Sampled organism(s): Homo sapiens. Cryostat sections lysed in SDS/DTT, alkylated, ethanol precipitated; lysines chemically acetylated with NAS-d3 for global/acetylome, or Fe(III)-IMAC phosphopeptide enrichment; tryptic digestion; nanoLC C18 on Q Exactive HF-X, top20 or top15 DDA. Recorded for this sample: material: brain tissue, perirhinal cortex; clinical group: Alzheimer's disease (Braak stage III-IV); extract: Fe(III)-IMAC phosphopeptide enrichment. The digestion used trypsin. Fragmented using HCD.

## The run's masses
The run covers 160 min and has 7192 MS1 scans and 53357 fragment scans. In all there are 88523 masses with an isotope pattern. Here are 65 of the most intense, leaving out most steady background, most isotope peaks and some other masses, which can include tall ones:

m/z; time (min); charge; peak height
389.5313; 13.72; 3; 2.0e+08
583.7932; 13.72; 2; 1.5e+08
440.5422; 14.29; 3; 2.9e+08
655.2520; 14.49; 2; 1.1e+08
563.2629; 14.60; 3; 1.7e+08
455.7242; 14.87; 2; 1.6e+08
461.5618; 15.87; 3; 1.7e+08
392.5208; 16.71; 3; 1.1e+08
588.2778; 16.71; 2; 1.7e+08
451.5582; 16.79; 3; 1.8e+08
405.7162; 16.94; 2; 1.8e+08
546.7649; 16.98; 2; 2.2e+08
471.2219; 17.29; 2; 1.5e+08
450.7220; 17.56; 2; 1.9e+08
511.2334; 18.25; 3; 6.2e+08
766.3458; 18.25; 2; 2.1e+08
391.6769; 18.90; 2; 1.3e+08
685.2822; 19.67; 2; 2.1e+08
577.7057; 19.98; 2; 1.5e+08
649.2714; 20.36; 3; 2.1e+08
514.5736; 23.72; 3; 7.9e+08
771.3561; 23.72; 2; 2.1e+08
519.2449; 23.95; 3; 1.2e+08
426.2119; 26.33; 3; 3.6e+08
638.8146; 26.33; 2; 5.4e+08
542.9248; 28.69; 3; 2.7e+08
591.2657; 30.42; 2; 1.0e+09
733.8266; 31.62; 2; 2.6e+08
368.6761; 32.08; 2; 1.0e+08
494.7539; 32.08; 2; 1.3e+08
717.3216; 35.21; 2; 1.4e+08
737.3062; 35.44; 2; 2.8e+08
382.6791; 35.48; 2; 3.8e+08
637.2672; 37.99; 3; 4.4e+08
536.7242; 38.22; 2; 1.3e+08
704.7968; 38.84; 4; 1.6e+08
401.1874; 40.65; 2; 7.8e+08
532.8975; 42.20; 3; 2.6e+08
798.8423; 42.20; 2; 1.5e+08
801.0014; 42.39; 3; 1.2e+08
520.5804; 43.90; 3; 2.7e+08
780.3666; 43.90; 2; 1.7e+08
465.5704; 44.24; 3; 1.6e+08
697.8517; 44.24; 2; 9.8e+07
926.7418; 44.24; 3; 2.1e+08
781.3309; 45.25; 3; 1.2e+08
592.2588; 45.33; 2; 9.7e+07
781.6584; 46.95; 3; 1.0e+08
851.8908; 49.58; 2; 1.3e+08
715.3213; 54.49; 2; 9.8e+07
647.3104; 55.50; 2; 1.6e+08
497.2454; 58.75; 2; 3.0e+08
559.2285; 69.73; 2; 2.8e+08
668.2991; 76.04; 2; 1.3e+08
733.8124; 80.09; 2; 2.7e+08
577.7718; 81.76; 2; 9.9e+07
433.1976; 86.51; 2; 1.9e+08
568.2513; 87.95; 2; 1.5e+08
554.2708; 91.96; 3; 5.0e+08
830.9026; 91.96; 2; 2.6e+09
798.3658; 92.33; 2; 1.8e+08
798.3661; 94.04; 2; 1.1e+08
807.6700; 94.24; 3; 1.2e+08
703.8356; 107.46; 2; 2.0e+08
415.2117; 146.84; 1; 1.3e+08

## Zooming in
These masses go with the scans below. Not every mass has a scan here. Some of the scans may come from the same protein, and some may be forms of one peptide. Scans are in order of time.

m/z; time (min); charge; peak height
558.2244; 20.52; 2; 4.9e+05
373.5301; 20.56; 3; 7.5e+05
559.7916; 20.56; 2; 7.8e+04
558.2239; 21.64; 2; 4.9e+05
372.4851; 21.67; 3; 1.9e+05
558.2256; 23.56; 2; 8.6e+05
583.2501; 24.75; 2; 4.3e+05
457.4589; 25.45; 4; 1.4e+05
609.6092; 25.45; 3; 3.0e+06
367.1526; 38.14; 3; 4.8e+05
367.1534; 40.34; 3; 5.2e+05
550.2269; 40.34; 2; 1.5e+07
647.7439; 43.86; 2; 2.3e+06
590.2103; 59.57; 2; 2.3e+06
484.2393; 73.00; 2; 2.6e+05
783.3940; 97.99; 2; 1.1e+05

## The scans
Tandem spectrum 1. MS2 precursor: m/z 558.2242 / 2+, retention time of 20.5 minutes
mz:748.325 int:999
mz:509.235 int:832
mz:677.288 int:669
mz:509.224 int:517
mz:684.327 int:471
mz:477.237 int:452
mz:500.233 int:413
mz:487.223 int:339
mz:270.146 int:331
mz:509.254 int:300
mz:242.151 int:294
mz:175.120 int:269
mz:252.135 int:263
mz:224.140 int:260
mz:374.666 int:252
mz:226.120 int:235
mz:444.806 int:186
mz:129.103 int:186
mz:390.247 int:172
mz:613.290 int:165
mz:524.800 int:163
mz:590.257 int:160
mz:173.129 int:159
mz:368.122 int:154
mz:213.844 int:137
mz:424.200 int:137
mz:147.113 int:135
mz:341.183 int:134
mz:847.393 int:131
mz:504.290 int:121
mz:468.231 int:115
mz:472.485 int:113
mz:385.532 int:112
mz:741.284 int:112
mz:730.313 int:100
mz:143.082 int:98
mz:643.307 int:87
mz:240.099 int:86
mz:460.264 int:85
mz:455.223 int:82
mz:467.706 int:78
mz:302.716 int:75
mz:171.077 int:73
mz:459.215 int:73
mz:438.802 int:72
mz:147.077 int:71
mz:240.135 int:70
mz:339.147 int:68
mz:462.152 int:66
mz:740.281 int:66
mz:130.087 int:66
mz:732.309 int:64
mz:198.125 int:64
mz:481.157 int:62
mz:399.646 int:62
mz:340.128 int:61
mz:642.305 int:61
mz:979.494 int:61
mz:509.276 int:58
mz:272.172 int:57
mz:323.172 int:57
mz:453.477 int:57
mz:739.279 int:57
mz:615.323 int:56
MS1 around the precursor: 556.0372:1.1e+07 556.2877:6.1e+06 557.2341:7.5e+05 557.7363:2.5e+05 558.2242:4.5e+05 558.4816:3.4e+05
Fragment annotation: 171.077 is b2-H3PO4, 175.120 is y1, 270.146 is b3-H3PO4, 339.147 is y5++, 340.128 is a3, 341.183 is b4-H3PO4, 368.122 is b3, 374.666 is y6++, 424.200 is y7++, 459.215 is y3, 509.235 is precursor-H3PO4++, 590.257 is y4, 613.290 is y5-CH4SO, 677.288 is y5, 684.327 is y6-CH4SO, 730.313 is y6-H2O, 748.325 is y6, 847.393 is y7
Interpretation: ST[Phospho]VASMM[Oxidation]HR
Estimated confidence: possible, 55%
Close rivals: S[Phospho]TVASMM[Oxidation]HR - possible, 45%
The site of the modification is ambiguous.

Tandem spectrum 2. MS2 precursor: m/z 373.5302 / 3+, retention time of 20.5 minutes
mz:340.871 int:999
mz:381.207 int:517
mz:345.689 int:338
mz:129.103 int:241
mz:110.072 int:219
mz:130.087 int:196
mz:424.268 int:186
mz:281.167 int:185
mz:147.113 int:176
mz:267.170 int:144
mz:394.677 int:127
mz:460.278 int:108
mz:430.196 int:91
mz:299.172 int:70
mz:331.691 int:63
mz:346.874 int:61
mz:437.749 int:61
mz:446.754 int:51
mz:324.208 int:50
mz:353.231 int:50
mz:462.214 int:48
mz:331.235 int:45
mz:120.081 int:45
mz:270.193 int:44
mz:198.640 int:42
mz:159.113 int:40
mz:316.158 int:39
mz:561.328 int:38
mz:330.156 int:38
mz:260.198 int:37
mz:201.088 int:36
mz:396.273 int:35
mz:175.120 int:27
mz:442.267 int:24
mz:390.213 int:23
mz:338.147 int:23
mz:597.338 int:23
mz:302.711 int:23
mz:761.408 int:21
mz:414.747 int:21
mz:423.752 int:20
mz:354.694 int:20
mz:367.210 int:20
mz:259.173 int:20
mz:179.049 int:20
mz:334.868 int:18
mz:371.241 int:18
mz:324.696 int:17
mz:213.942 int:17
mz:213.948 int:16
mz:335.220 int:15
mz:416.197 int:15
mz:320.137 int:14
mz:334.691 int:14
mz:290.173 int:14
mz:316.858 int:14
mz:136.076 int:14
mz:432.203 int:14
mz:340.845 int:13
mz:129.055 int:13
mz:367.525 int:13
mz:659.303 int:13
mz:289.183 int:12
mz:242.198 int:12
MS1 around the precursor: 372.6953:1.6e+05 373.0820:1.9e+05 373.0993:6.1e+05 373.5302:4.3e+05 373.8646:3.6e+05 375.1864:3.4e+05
Fragment annotation: 110.072 is H immonium, 129.103 is y1-H2O, 130.087 is y1-NH3, 147.113 is y1, 201.088 is int(EA), 242.198 is a2, 260.198 is y2, 270.193 is b2, 281.167 is b5-H3PO4++, 299.172 is y5++, 320.137 is int(AHE-H2O), 330.156 is b5++, 331.235 is y3, 334.691 is y6++, 338.147 is int(AHE), 340.871 is precursor-H3PO4+++, 345.689 is b6-H3PO4++, 353.231 is b3-H3PO4, 367.525 is precursor-H2O+++, 381.207 is b7-H3PO4++, 394.677 is b6++, 416.197 is y7-H2O++, 424.268 is b4-H3PO4, 430.196 is b7++, 437.749 is b8-H3PO4++, 442.267 is y4-H2O, 460.278 is y4, 561.328 is b5-H3PO4, 597.338 is y5, 659.303 is b5, 761.408 is b7-H3PO4
Interpretation: RIT[Phospho]AHEALK
Estimated confidence: confident, 99%

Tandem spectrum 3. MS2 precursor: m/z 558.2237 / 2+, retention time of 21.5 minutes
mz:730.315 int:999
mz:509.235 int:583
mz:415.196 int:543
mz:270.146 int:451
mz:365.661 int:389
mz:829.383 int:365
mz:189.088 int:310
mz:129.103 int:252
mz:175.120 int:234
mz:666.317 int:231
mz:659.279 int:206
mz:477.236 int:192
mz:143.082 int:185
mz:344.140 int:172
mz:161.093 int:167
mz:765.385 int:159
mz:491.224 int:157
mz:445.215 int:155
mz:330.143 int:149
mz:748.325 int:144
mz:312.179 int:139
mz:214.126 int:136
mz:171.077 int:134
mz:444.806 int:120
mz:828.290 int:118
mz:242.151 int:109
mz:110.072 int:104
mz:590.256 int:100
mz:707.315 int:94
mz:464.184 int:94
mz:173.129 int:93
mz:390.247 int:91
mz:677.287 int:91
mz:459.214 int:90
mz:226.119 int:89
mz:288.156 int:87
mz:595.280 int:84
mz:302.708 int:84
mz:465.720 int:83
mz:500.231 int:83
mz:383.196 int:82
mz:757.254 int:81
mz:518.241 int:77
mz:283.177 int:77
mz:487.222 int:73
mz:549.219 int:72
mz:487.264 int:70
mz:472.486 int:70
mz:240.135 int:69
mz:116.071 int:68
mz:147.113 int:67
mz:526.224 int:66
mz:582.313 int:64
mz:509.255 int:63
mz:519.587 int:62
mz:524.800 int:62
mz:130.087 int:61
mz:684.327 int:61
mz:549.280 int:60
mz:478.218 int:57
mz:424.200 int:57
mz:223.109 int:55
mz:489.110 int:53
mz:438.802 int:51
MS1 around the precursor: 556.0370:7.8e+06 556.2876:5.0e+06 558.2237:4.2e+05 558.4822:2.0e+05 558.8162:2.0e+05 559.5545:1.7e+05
Fragment annotation: 110.072 is H immonium, 161.093 is a2, 171.077 is b2-H2O, 175.120 is y1, 189.088 is b2, 270.146 is b3-H2O, 288.156 is b3, 312.179 is y2, 330.143 is y5-H3PO4++, 365.661 is y6-H3PO4++, 415.196 is y7-H3PO4++, 459.214 is y3, 464.184 is y7++, 465.720 is y8-H3PO4++, 509.235 is precursor-H3PO4++, 526.224 is precursor-CH4SO++, 549.219 is precursor-H2O++, 590.256 is y4, 659.279 is y5-H3PO4, 730.315 is y6-H3PO4, 757.254 is y5, 828.290 is y6, 829.383 is y7-H3PO4
Interpretation: STVAS[Phospho]MM[Oxidation]HR
Estimated confidence: probable, 95%
Close rivals: STVAS[Phospho]M[Oxidation]MHR - unlikely, 5%
The site of the modification is ambiguous.

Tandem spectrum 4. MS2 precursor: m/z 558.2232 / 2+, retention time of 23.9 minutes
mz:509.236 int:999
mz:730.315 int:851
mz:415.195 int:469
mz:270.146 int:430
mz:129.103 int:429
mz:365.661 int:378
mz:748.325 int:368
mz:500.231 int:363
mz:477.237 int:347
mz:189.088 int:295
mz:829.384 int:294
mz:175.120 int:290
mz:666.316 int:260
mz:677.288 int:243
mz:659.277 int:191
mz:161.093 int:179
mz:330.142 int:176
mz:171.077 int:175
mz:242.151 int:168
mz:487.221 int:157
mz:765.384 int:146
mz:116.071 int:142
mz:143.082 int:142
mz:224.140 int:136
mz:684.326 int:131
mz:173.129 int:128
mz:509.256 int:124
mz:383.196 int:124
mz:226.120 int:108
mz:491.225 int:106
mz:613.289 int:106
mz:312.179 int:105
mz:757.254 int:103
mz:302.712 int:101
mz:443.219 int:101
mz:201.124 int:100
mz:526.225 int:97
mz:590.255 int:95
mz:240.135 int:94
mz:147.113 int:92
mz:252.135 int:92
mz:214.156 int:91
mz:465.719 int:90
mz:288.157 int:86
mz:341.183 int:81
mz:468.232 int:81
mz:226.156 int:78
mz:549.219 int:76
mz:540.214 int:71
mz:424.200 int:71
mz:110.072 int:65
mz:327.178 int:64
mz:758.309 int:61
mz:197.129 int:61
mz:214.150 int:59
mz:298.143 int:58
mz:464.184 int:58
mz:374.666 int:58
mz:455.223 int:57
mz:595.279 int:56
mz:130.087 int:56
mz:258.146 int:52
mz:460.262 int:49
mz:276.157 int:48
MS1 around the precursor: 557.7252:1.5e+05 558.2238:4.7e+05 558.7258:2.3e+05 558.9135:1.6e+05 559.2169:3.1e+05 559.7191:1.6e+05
The same precursor as scan 3, but 2 min later. A modification may sit on another residue here, which would move the fragments between the two sites. The peaks in common include that scan's b2, b3, y1, y2, y4, y5 and y7++.
Fragment annotation: 110.072 is H immonium, 161.093 is a2, 171.077 is b2-H2O, 173.129 is int(TV-CO), 175.120 is y1, 189.088 is b2, 201.124 is int(TV), 270.146 is b3-H2O, 288.157 is b3, 312.179 is y2, 330.142 is y5-H3PO4++, 341.183 is b4-H2O, 365.661 is y6-H3PO4++, 415.195 is y7-H3PO4++, 443.219 is y3, 464.184 is y7++, 465.719 is y8-H3PO4++, 509.236 is precursor-H3PO4++, 526.225 is precursor-CH4SO++, 549.219 is precursor-H2O++, 590.255 is y4, 659.277 is y5-H3PO4, 730.315 is y6-H3PO4, 757.254 is y5, 829.384 is y7-H3PO4
Interpretation: STVAS[Phospho]M[Oxidation]MHR
Estimated confidence: probable, 85%
Close rivals: STVAS[Phospho]MM[Oxidation]HR - unlikely, 10%
The site of the modification is ambiguous.

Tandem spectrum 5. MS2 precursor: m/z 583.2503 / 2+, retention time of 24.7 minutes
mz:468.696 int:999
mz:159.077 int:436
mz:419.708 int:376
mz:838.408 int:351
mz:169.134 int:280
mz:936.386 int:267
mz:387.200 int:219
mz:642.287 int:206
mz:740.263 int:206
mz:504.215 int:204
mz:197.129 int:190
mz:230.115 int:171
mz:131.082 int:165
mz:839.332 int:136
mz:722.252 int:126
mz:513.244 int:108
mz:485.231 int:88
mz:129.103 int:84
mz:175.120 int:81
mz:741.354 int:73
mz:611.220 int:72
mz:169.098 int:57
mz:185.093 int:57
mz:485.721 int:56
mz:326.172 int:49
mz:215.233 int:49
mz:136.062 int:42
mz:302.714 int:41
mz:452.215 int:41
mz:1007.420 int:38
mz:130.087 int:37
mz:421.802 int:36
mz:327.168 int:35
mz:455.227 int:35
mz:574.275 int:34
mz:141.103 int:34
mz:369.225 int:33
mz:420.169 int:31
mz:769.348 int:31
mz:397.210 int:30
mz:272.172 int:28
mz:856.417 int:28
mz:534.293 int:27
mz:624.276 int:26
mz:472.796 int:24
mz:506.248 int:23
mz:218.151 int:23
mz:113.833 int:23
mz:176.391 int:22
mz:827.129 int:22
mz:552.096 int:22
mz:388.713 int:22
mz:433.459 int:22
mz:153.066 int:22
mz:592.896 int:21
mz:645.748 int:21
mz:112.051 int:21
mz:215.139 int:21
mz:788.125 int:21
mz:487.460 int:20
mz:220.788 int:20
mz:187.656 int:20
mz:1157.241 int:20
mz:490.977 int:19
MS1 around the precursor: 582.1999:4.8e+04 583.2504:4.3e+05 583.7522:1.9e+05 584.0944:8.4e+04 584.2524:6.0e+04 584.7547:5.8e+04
Fragment annotation: 131.082 is a2, 141.103 is int(AP-CO), 159.077 is b2, 169.098 is int(AP), 169.134 is int(PV-CO), 175.120 is y1, 197.129 is int(PV), 230.115 is b3, 326.172 is int(PVE), 327.168 is b4, 387.200 is y3, 397.210 is int(APVE), 419.708 is y8-H3PO4++, 420.169 is y7++, 455.227 is y9-H3PO4++, 468.696 is y8++, 504.215 is y9++, 513.244 is y5-H3PO4, 611.220 is y5, 642.287 is y6-H3PO4, 722.252 is y6-H2O, 740.263 is y6, 741.354 is y7-H3PO4, 838.408 is y8-H3PO4, 839.332 is y7, 936.386 is y8, 1007.420 is y9
Interpretation: SAAPVEGS[Phospho]PDR
Estimated confidence: confident, 99%

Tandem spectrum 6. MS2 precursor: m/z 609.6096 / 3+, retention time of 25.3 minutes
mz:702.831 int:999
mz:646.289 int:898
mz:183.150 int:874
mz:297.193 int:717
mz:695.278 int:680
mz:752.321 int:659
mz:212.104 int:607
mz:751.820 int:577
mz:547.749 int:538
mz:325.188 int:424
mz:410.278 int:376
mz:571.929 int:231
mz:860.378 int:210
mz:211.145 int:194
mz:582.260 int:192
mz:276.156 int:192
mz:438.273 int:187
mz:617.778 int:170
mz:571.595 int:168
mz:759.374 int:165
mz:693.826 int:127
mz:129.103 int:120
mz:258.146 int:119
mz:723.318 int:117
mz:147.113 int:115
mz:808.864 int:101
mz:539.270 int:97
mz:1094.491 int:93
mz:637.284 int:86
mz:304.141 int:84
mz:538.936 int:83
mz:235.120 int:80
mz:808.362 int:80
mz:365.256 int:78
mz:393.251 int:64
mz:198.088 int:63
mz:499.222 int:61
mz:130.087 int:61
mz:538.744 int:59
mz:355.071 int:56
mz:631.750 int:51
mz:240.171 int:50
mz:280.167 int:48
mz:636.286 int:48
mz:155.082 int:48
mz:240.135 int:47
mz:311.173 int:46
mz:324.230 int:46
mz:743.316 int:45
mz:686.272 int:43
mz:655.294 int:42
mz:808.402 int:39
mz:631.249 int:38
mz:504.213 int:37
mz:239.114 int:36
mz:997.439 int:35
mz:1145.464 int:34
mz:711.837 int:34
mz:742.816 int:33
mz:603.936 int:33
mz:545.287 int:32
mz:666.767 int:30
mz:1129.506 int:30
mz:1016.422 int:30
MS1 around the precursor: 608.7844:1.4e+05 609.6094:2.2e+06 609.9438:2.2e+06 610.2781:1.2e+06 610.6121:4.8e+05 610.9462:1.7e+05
Fragment annotation: 129.103 is y1-H2O, 130.087 is y1-NH3, 147.113 is y1, 155.082 is int(GP), 183.150 is int(PI-CO), 211.145 is int(PI), 212.104 is b3, 235.120 is int(PH), 258.146 is y2-H2O, 276.156 is y2, 297.193 is a4, 324.230 is int(PIL), 325.188 is b4, 410.278 is a5, 438.273 is b5, 499.222 is y9++, 538.744 is y10-H2O++, 547.749 is y10++, 571.595 is y16+++, 571.929 is y16+++ isotope, 582.260 is y11-H3PO4++, 603.936 is precursor-NH3+++, 617.778 is y12-H3PO4++, 631.249 is y11++, 631.750 is y11++ isotope, 636.286 is y6, 646.289 is y13-H3PO4++, 666.767 is y12++, 686.272 is y13-H2O++, 695.278 is y13++, 702.831 is y14-H3PO4++, 723.318 is y7, 742.816 is y14-H2O++, 743.316 is y14-H2O++ isotope, 751.820 is y14++, 752.321 is y14++ isotope, 759.374 is y15-H3PO4++, 808.362 is y15++, 808.864 is y15++ isotope, 860.378 is y8, 997.439 is y9, 1094.491 is y10
Interpretation: GGPILGAS[Phospho]PHHSSSGEEK
Estimated confidence: confident, 99%

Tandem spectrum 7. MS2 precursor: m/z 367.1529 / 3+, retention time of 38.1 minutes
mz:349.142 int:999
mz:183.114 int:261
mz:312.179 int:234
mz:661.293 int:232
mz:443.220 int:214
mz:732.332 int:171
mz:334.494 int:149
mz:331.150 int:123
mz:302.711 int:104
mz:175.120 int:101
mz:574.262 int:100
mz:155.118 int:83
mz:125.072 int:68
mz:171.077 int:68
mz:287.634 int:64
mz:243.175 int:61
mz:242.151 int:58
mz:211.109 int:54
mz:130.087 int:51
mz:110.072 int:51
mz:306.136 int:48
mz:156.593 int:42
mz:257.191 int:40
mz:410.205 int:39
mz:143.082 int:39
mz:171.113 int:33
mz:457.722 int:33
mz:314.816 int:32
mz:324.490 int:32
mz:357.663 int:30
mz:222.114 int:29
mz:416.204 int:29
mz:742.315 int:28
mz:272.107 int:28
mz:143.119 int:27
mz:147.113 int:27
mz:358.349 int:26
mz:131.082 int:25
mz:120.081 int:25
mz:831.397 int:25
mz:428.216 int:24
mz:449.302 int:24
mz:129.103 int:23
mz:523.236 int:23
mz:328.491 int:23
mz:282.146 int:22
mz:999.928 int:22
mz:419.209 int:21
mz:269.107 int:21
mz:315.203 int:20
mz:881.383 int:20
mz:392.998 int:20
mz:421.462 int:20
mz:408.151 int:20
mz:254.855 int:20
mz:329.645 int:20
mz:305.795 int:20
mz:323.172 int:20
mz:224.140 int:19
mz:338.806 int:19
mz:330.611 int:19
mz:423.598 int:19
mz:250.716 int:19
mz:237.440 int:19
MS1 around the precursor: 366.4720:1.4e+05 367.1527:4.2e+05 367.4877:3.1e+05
Relative to scan 4, the neutral mass is about 15.99 Da lighter. Shared peaks include scan 4's y1, y2 and y3. Moved by the same mass: scan 4's y4 to 574.262.
Fragment annotation: 110.072 is H immonium, 156.593 is y2++, 171.077 is b2-H3PO4, 175.120 is y1, 222.114 is y3++, 287.634 is y4++, 312.179 is y2, 331.150 is y5++, 334.494 is precursor-H3PO4+++, 357.663 is y6-H2O++, 416.204 is y7++, 428.216 is b5-H3PO4, 443.220 is y3, 457.722 is y8-H3PO4++, 574.262 is y4, 661.293 is y5, 732.332 is y6, 831.397 is y7
Interpretation: ST[Phospho]VASMMHR
Estimated confidence: likely, 80%
Close rivals: S[Phospho]TVASMMHR - unlikely, 20%
The site of the modification is ambiguous.

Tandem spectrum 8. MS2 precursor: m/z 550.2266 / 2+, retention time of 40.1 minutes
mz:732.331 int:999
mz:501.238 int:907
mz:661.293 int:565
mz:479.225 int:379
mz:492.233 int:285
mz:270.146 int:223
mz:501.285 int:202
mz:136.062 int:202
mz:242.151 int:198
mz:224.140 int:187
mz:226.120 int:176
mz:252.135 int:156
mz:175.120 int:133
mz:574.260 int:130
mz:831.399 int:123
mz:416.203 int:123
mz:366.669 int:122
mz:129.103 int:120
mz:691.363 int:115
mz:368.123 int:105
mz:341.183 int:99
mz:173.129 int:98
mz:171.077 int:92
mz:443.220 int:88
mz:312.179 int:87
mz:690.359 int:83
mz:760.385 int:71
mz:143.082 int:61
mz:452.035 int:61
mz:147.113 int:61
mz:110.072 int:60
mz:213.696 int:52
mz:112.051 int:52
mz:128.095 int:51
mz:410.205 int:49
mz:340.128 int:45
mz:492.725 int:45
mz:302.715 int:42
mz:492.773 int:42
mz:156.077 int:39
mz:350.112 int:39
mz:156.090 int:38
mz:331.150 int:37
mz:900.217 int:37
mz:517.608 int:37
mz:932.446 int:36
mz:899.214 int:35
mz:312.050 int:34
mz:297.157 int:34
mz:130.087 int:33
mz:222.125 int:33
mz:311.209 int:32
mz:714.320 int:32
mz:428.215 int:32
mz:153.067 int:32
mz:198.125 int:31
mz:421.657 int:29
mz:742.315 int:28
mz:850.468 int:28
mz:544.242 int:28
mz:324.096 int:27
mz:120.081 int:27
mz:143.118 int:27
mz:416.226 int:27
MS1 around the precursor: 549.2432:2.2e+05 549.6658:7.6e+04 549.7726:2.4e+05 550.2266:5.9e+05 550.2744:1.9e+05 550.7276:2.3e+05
Compared with scan 4, the neutral mass is about 15.99 Da lighter. The peaks in common include that scan's y1, y2 and y3. Shifted by that mass: scan 4's y4 to 574.260.
Fragment annotation: 110.072 is H immonium, 171.077 is b2-H3PO4, 175.120 is y1, 270.146 is b3-H3PO4, 312.179 is y2, 331.150 is y5++, 340.128 is a3, 341.183 is b4-H3PO4, 350.112 is b3-H2O, 366.669 is y6++, 368.123 is b3, 416.203 is y7++, 428.215 is b5-H3PO4, 443.220 is y3, 501.238 is precursor-H3PO4++, 574.260 is y4, 661.293 is y5, 714.320 is y6-H2O, 732.331 is y6, 831.399 is y7, 932.446 is y8
Interpretation: S[Phospho]TVASMMHR
Estimated confidence: probable, 95%
Close rivals: ST[Phospho]VASMMHR - unlikely, 5%
The site of the modification is ambiguous.

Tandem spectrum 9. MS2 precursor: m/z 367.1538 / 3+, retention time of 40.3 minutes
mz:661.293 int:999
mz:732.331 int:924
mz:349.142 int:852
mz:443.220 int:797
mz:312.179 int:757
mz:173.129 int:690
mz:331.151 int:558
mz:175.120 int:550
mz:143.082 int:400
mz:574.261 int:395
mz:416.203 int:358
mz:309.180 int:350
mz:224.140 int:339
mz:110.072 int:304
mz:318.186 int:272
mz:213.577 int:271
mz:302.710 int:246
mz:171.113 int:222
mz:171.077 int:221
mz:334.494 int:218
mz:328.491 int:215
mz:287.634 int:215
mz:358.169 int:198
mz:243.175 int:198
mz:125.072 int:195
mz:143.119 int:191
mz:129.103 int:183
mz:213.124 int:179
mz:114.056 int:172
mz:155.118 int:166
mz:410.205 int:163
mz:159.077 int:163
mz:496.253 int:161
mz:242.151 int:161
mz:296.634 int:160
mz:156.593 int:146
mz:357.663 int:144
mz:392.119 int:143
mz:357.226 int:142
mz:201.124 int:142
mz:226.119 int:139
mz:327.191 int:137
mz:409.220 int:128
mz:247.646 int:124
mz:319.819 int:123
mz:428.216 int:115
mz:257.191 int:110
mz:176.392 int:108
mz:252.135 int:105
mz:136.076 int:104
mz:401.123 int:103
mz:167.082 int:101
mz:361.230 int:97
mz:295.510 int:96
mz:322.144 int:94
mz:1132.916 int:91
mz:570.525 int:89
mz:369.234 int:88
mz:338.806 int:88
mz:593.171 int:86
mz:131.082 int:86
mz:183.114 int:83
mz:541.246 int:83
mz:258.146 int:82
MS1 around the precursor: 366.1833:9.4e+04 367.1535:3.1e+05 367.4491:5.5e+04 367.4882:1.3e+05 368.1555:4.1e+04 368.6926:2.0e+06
The same neutral mass as scan 8, at another charge and at about the same time. Recurring here: scan 8's y1, y2, y3, y4, y5, y5++, y6 and y7++.
Fragment annotation: 110.072 is H immonium, 131.082 is int(AS-CO), 143.119 is int(VA-CO), 156.593 is y2++, 159.077 is int(AS), 171.077 is b2-H3PO4, 171.113 is int(VA), 173.129 is int(TV-CO), 175.120 is y1, 183.114 is int(TV-H2O), 201.124 is int(TV), 258.146 is int(VAS), 287.634 is y4++, 312.179 is y2, 322.144 is y5-H2O++, 331.151 is y5++, 334.494 is precursor-H3PO4+++, 357.663 is y6-H2O++, 416.203 is y7++, 428.216 is b5-H3PO4, 443.220 is y3, 574.261 is y4, 661.293 is y5, 732.331 is y6
Interpretation: S[Phospho]TVASMMHR
Estimated confidence: likely, 80%
Close rivals: ST[Phospho]VASMMHR - unlikely, 20%
The site of the modification is ambiguous.

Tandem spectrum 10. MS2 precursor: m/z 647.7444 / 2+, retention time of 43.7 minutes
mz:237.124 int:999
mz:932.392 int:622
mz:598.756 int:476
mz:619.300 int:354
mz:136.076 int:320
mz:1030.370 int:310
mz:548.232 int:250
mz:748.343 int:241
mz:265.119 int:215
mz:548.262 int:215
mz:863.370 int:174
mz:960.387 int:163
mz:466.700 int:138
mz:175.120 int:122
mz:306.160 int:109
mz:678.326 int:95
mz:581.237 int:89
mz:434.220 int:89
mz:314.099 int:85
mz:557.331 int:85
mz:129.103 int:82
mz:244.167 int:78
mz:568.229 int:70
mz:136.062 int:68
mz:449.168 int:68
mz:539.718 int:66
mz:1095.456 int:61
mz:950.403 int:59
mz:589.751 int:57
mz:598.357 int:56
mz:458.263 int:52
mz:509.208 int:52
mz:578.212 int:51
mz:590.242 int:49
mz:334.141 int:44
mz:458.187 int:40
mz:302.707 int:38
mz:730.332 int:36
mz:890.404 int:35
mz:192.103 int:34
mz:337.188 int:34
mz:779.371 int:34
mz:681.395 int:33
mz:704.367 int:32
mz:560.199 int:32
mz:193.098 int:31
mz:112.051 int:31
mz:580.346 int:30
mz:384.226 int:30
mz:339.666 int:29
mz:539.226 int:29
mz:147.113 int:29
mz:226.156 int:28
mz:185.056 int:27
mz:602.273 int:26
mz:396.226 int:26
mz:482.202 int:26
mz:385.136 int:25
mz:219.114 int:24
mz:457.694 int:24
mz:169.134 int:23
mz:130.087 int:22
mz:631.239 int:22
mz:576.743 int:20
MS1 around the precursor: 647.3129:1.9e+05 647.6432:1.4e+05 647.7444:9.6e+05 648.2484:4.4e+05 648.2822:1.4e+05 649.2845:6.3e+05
Fragment annotation: 136.076 is Y immonium, 175.120 is y1, 237.124 is a2, 265.119 is b2, 306.160 is y2, 334.141 is b3-H3PO4, 434.220 is y3, 449.168 is b4-H3PO4, 466.700 is y8-H3PO4++, 548.232 is y9-H3PO4++, 548.262 is y4, 578.212 is b5-H3PO4, 598.756 is precursor-H3PO4++, 602.273 is y5-NH3, 619.300 is y5, 730.332 is y6-H2O, 748.343 is y6, 863.370 is y7, 932.392 is y8-H3PO4, 1030.370 is y8, 1095.456 is y9-H3PO4
Interpretation: TYS[Phospho]DEANQMR
Estimated confidence: confident, 99%

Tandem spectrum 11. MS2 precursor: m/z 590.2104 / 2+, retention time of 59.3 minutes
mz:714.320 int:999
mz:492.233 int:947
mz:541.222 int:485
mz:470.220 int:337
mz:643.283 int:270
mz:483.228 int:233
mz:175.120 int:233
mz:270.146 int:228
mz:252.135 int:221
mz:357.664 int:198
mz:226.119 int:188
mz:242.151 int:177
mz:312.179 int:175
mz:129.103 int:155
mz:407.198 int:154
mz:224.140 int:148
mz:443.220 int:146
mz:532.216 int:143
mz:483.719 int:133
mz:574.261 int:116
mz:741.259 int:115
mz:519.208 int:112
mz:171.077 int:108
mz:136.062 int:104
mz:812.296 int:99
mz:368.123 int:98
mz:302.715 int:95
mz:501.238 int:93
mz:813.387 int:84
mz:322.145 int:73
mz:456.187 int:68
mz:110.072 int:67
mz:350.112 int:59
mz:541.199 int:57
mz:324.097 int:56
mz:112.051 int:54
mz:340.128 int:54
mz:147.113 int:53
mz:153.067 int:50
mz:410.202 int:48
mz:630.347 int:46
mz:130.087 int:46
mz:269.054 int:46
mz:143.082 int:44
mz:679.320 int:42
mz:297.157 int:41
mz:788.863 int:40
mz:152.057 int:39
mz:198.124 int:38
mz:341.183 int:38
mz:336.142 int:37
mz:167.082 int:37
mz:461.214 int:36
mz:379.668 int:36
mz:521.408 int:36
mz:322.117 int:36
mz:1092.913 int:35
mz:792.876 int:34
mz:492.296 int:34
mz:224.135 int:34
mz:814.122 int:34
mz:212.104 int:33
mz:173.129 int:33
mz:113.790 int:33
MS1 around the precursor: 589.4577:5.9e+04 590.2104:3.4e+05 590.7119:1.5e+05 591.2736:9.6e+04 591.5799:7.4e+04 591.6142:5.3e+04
Against scan 8, the neutral mass is about 79.97 Da heavier. The peaks in common include scan 8's b3, y1, y2, y3 and y4. Shifted by that mass, divided by the ion's charge: scan 8's y5 to 741.259, y6 to 812.296, y7++ to 456.187.
Fragment annotation: 110.072 is H immonium, 171.077 is b2-H3PO4, 175.120 is y1, 269.054 is b2, 270.146 is b3-H3PO4, 312.179 is y2, 322.145 is y5-H3PO4++, 340.128 is a3, 341.183 is b4-H3PO4, 350.112 is b3-H2O, 357.664 is y6-H3PO4++, 368.123 is b3, 407.198 is y7-H3PO4++, 443.220 is y3, 456.187 is y7++, 541.222 is precursor-H3PO4++, 574.261 is y4, 643.283 is y5-H3PO4, 714.320 is y6-H3PO4, 741.259 is y5, 812.296 is y6, 813.387 is y7-H3PO4
Interpretation: S[Phospho]TVAS[Phospho]MMHR
Estimated confidence: likely, 75%
Close rivals: ST[Phospho]VAS[Phospho]MMHR - unlikely, 25%
The site of the modification is ambiguous.

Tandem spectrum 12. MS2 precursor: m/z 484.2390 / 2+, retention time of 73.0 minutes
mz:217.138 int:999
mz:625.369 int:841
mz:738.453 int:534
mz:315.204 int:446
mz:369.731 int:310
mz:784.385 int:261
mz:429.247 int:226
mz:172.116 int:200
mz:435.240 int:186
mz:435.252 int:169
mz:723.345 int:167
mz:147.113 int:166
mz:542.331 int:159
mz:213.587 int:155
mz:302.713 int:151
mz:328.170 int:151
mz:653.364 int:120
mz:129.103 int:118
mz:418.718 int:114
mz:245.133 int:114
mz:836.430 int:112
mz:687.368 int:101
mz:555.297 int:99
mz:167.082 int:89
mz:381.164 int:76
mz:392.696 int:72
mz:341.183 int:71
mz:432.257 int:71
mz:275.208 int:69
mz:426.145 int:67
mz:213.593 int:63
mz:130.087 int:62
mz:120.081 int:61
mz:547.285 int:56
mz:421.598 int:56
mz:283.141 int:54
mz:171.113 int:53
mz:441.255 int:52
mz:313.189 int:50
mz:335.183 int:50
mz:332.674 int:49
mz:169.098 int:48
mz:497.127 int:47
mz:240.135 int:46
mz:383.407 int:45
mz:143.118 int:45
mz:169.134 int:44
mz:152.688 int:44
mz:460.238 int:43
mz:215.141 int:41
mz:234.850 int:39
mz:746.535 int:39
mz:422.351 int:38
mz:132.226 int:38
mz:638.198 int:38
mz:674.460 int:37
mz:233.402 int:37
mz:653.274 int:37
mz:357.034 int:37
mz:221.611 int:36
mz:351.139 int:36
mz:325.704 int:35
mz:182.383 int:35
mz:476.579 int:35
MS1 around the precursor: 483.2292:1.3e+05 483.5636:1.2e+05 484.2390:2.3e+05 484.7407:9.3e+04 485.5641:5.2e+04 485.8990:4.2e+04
Fragment annotation: 129.103 is y1-H2O, 130.087 is y1-NH3, 147.113 is y1, 169.098 is int(PA), 217.138 is a2, 245.133 is b2, 283.141 is int(NPA), 313.189 is y6-H3PO4++, 315.204 is y3, 328.170 is b3-H3PO4, 369.731 is y7-H3PO4++, 418.718 is y7++, 426.145 is b3, 429.247 is y4, 435.252 is precursor-H3PO4++, 441.255 is b4-H3PO4, 542.331 is y5, 555.297 is b5-H3PO4, 625.369 is y6-H3PO4, 653.274 is b5, 723.345 is y6, 738.453 is y7-H3PO4, 836.430 is y7
Interpretation: MLT[Phospho]INPAK
Estimated confidence: confident, 99%

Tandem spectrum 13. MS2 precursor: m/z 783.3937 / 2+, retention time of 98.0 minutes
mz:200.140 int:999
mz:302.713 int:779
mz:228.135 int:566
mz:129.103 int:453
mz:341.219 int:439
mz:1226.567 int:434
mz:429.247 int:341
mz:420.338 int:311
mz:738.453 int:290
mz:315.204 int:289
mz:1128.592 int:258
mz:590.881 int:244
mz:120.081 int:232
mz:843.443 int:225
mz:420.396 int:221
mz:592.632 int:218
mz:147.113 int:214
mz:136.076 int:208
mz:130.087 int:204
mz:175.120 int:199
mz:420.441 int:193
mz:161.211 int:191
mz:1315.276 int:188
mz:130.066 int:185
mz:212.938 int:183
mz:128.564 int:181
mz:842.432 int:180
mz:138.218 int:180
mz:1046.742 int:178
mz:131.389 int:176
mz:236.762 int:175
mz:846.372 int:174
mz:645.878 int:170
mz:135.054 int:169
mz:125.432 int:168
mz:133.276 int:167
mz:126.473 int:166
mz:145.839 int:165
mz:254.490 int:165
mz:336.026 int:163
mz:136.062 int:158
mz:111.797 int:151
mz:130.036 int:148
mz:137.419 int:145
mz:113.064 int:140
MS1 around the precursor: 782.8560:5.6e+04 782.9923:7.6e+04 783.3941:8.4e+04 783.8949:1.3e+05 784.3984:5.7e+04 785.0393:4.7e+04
Relative to scan 12, this peptide measures about 598.31 Da heavier. The peaks in common include that scan's y1, y3 and y4. Moved by the same mass: scan 12's b2 to 843.443 (b7 here).
Fragment annotation: 129.103 is y1-H2O, 130.087 is y1-NH3, 147.113 is y1, 200.140 is a2, 228.135 is b2, 315.204 is y3, 341.219 is b3, 429.247 is y4, 738.453 is y7-H3PO4, 843.443 is b7
Interpretation: NLINQM[Oxidation]LT[Phospho]INPAK
Estimated confidence: confident, 99%

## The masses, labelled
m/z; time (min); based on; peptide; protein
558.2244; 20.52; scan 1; ST[Phospho]VASMM[Oxidation]HR (site uncertain); CAMK2B (or a close relative)
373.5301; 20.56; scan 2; RIT[Phospho]AHEALK; CAMK2B
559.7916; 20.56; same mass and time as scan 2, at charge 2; RIT[Phospho]AHEALK; CAMK2B
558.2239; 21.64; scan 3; STVAS[Phospho]MM[Oxidation]HR (site uncertain); CAMK2B (or a close relative)
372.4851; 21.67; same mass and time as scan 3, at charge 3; STVAS[Phospho]MM[Oxidation]HR (site uncertain); CAMK2B (or a close relative)
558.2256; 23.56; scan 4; STVAS[Phospho]M[Oxidation]MHR (site uncertain); CAMK2B (or a close relative)
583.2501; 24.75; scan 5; SAAPVEGS[Phospho]PDR; RAB11FIP5
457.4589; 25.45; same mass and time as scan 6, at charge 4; GGPILGAS[Phospho]PHHSSSGEEK; RAB11FIP5
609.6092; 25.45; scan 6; GGPILGAS[Phospho]PHHSSSGEEK; RAB11FIP5
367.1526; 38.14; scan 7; ST[Phospho]VASMMHR (site uncertain); CAMK2B (or a close relative)
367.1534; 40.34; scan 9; S[Phospho]TVASMMHR (site uncertain); CAMK2B (or a close relative)
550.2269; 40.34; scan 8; S[Phospho]TVASMMHR (site uncertain); CAMK2B (or a close relative)
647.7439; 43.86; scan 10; TYS[Phospho]DEANQMR; RAB11FIP5
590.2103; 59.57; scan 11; S[Phospho]TVAS[Phospho]MMHR (site uncertain); CAMK2B (or a close relative)
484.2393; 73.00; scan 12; MLT[Phospho]INPAK; CAMK2B (or a close relative)
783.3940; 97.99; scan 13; NLINQM[Oxidation]LT[Phospho]INPAK; CAMK2B (or a close relative)

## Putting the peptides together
- Scans 1, 2, 3, 4, 7, 8, 9, 11, 12 and 13: 4 peptides of Calcium/calmodulin-dependent protein kinase type II subunit beta (CAMK2B, Q13554). These scans cover residues 247-268 and 276-284 of its 666 residues. 3 of the peptides could also come from a close relative.
- Scans 5, 6 and 10: 3 peptides of Rab11 family-interacting protein 5 (RAB11FIP5, Q9BXF6). These scans cover residues 305-314, 487-504 and 531-541 of its 653 residues.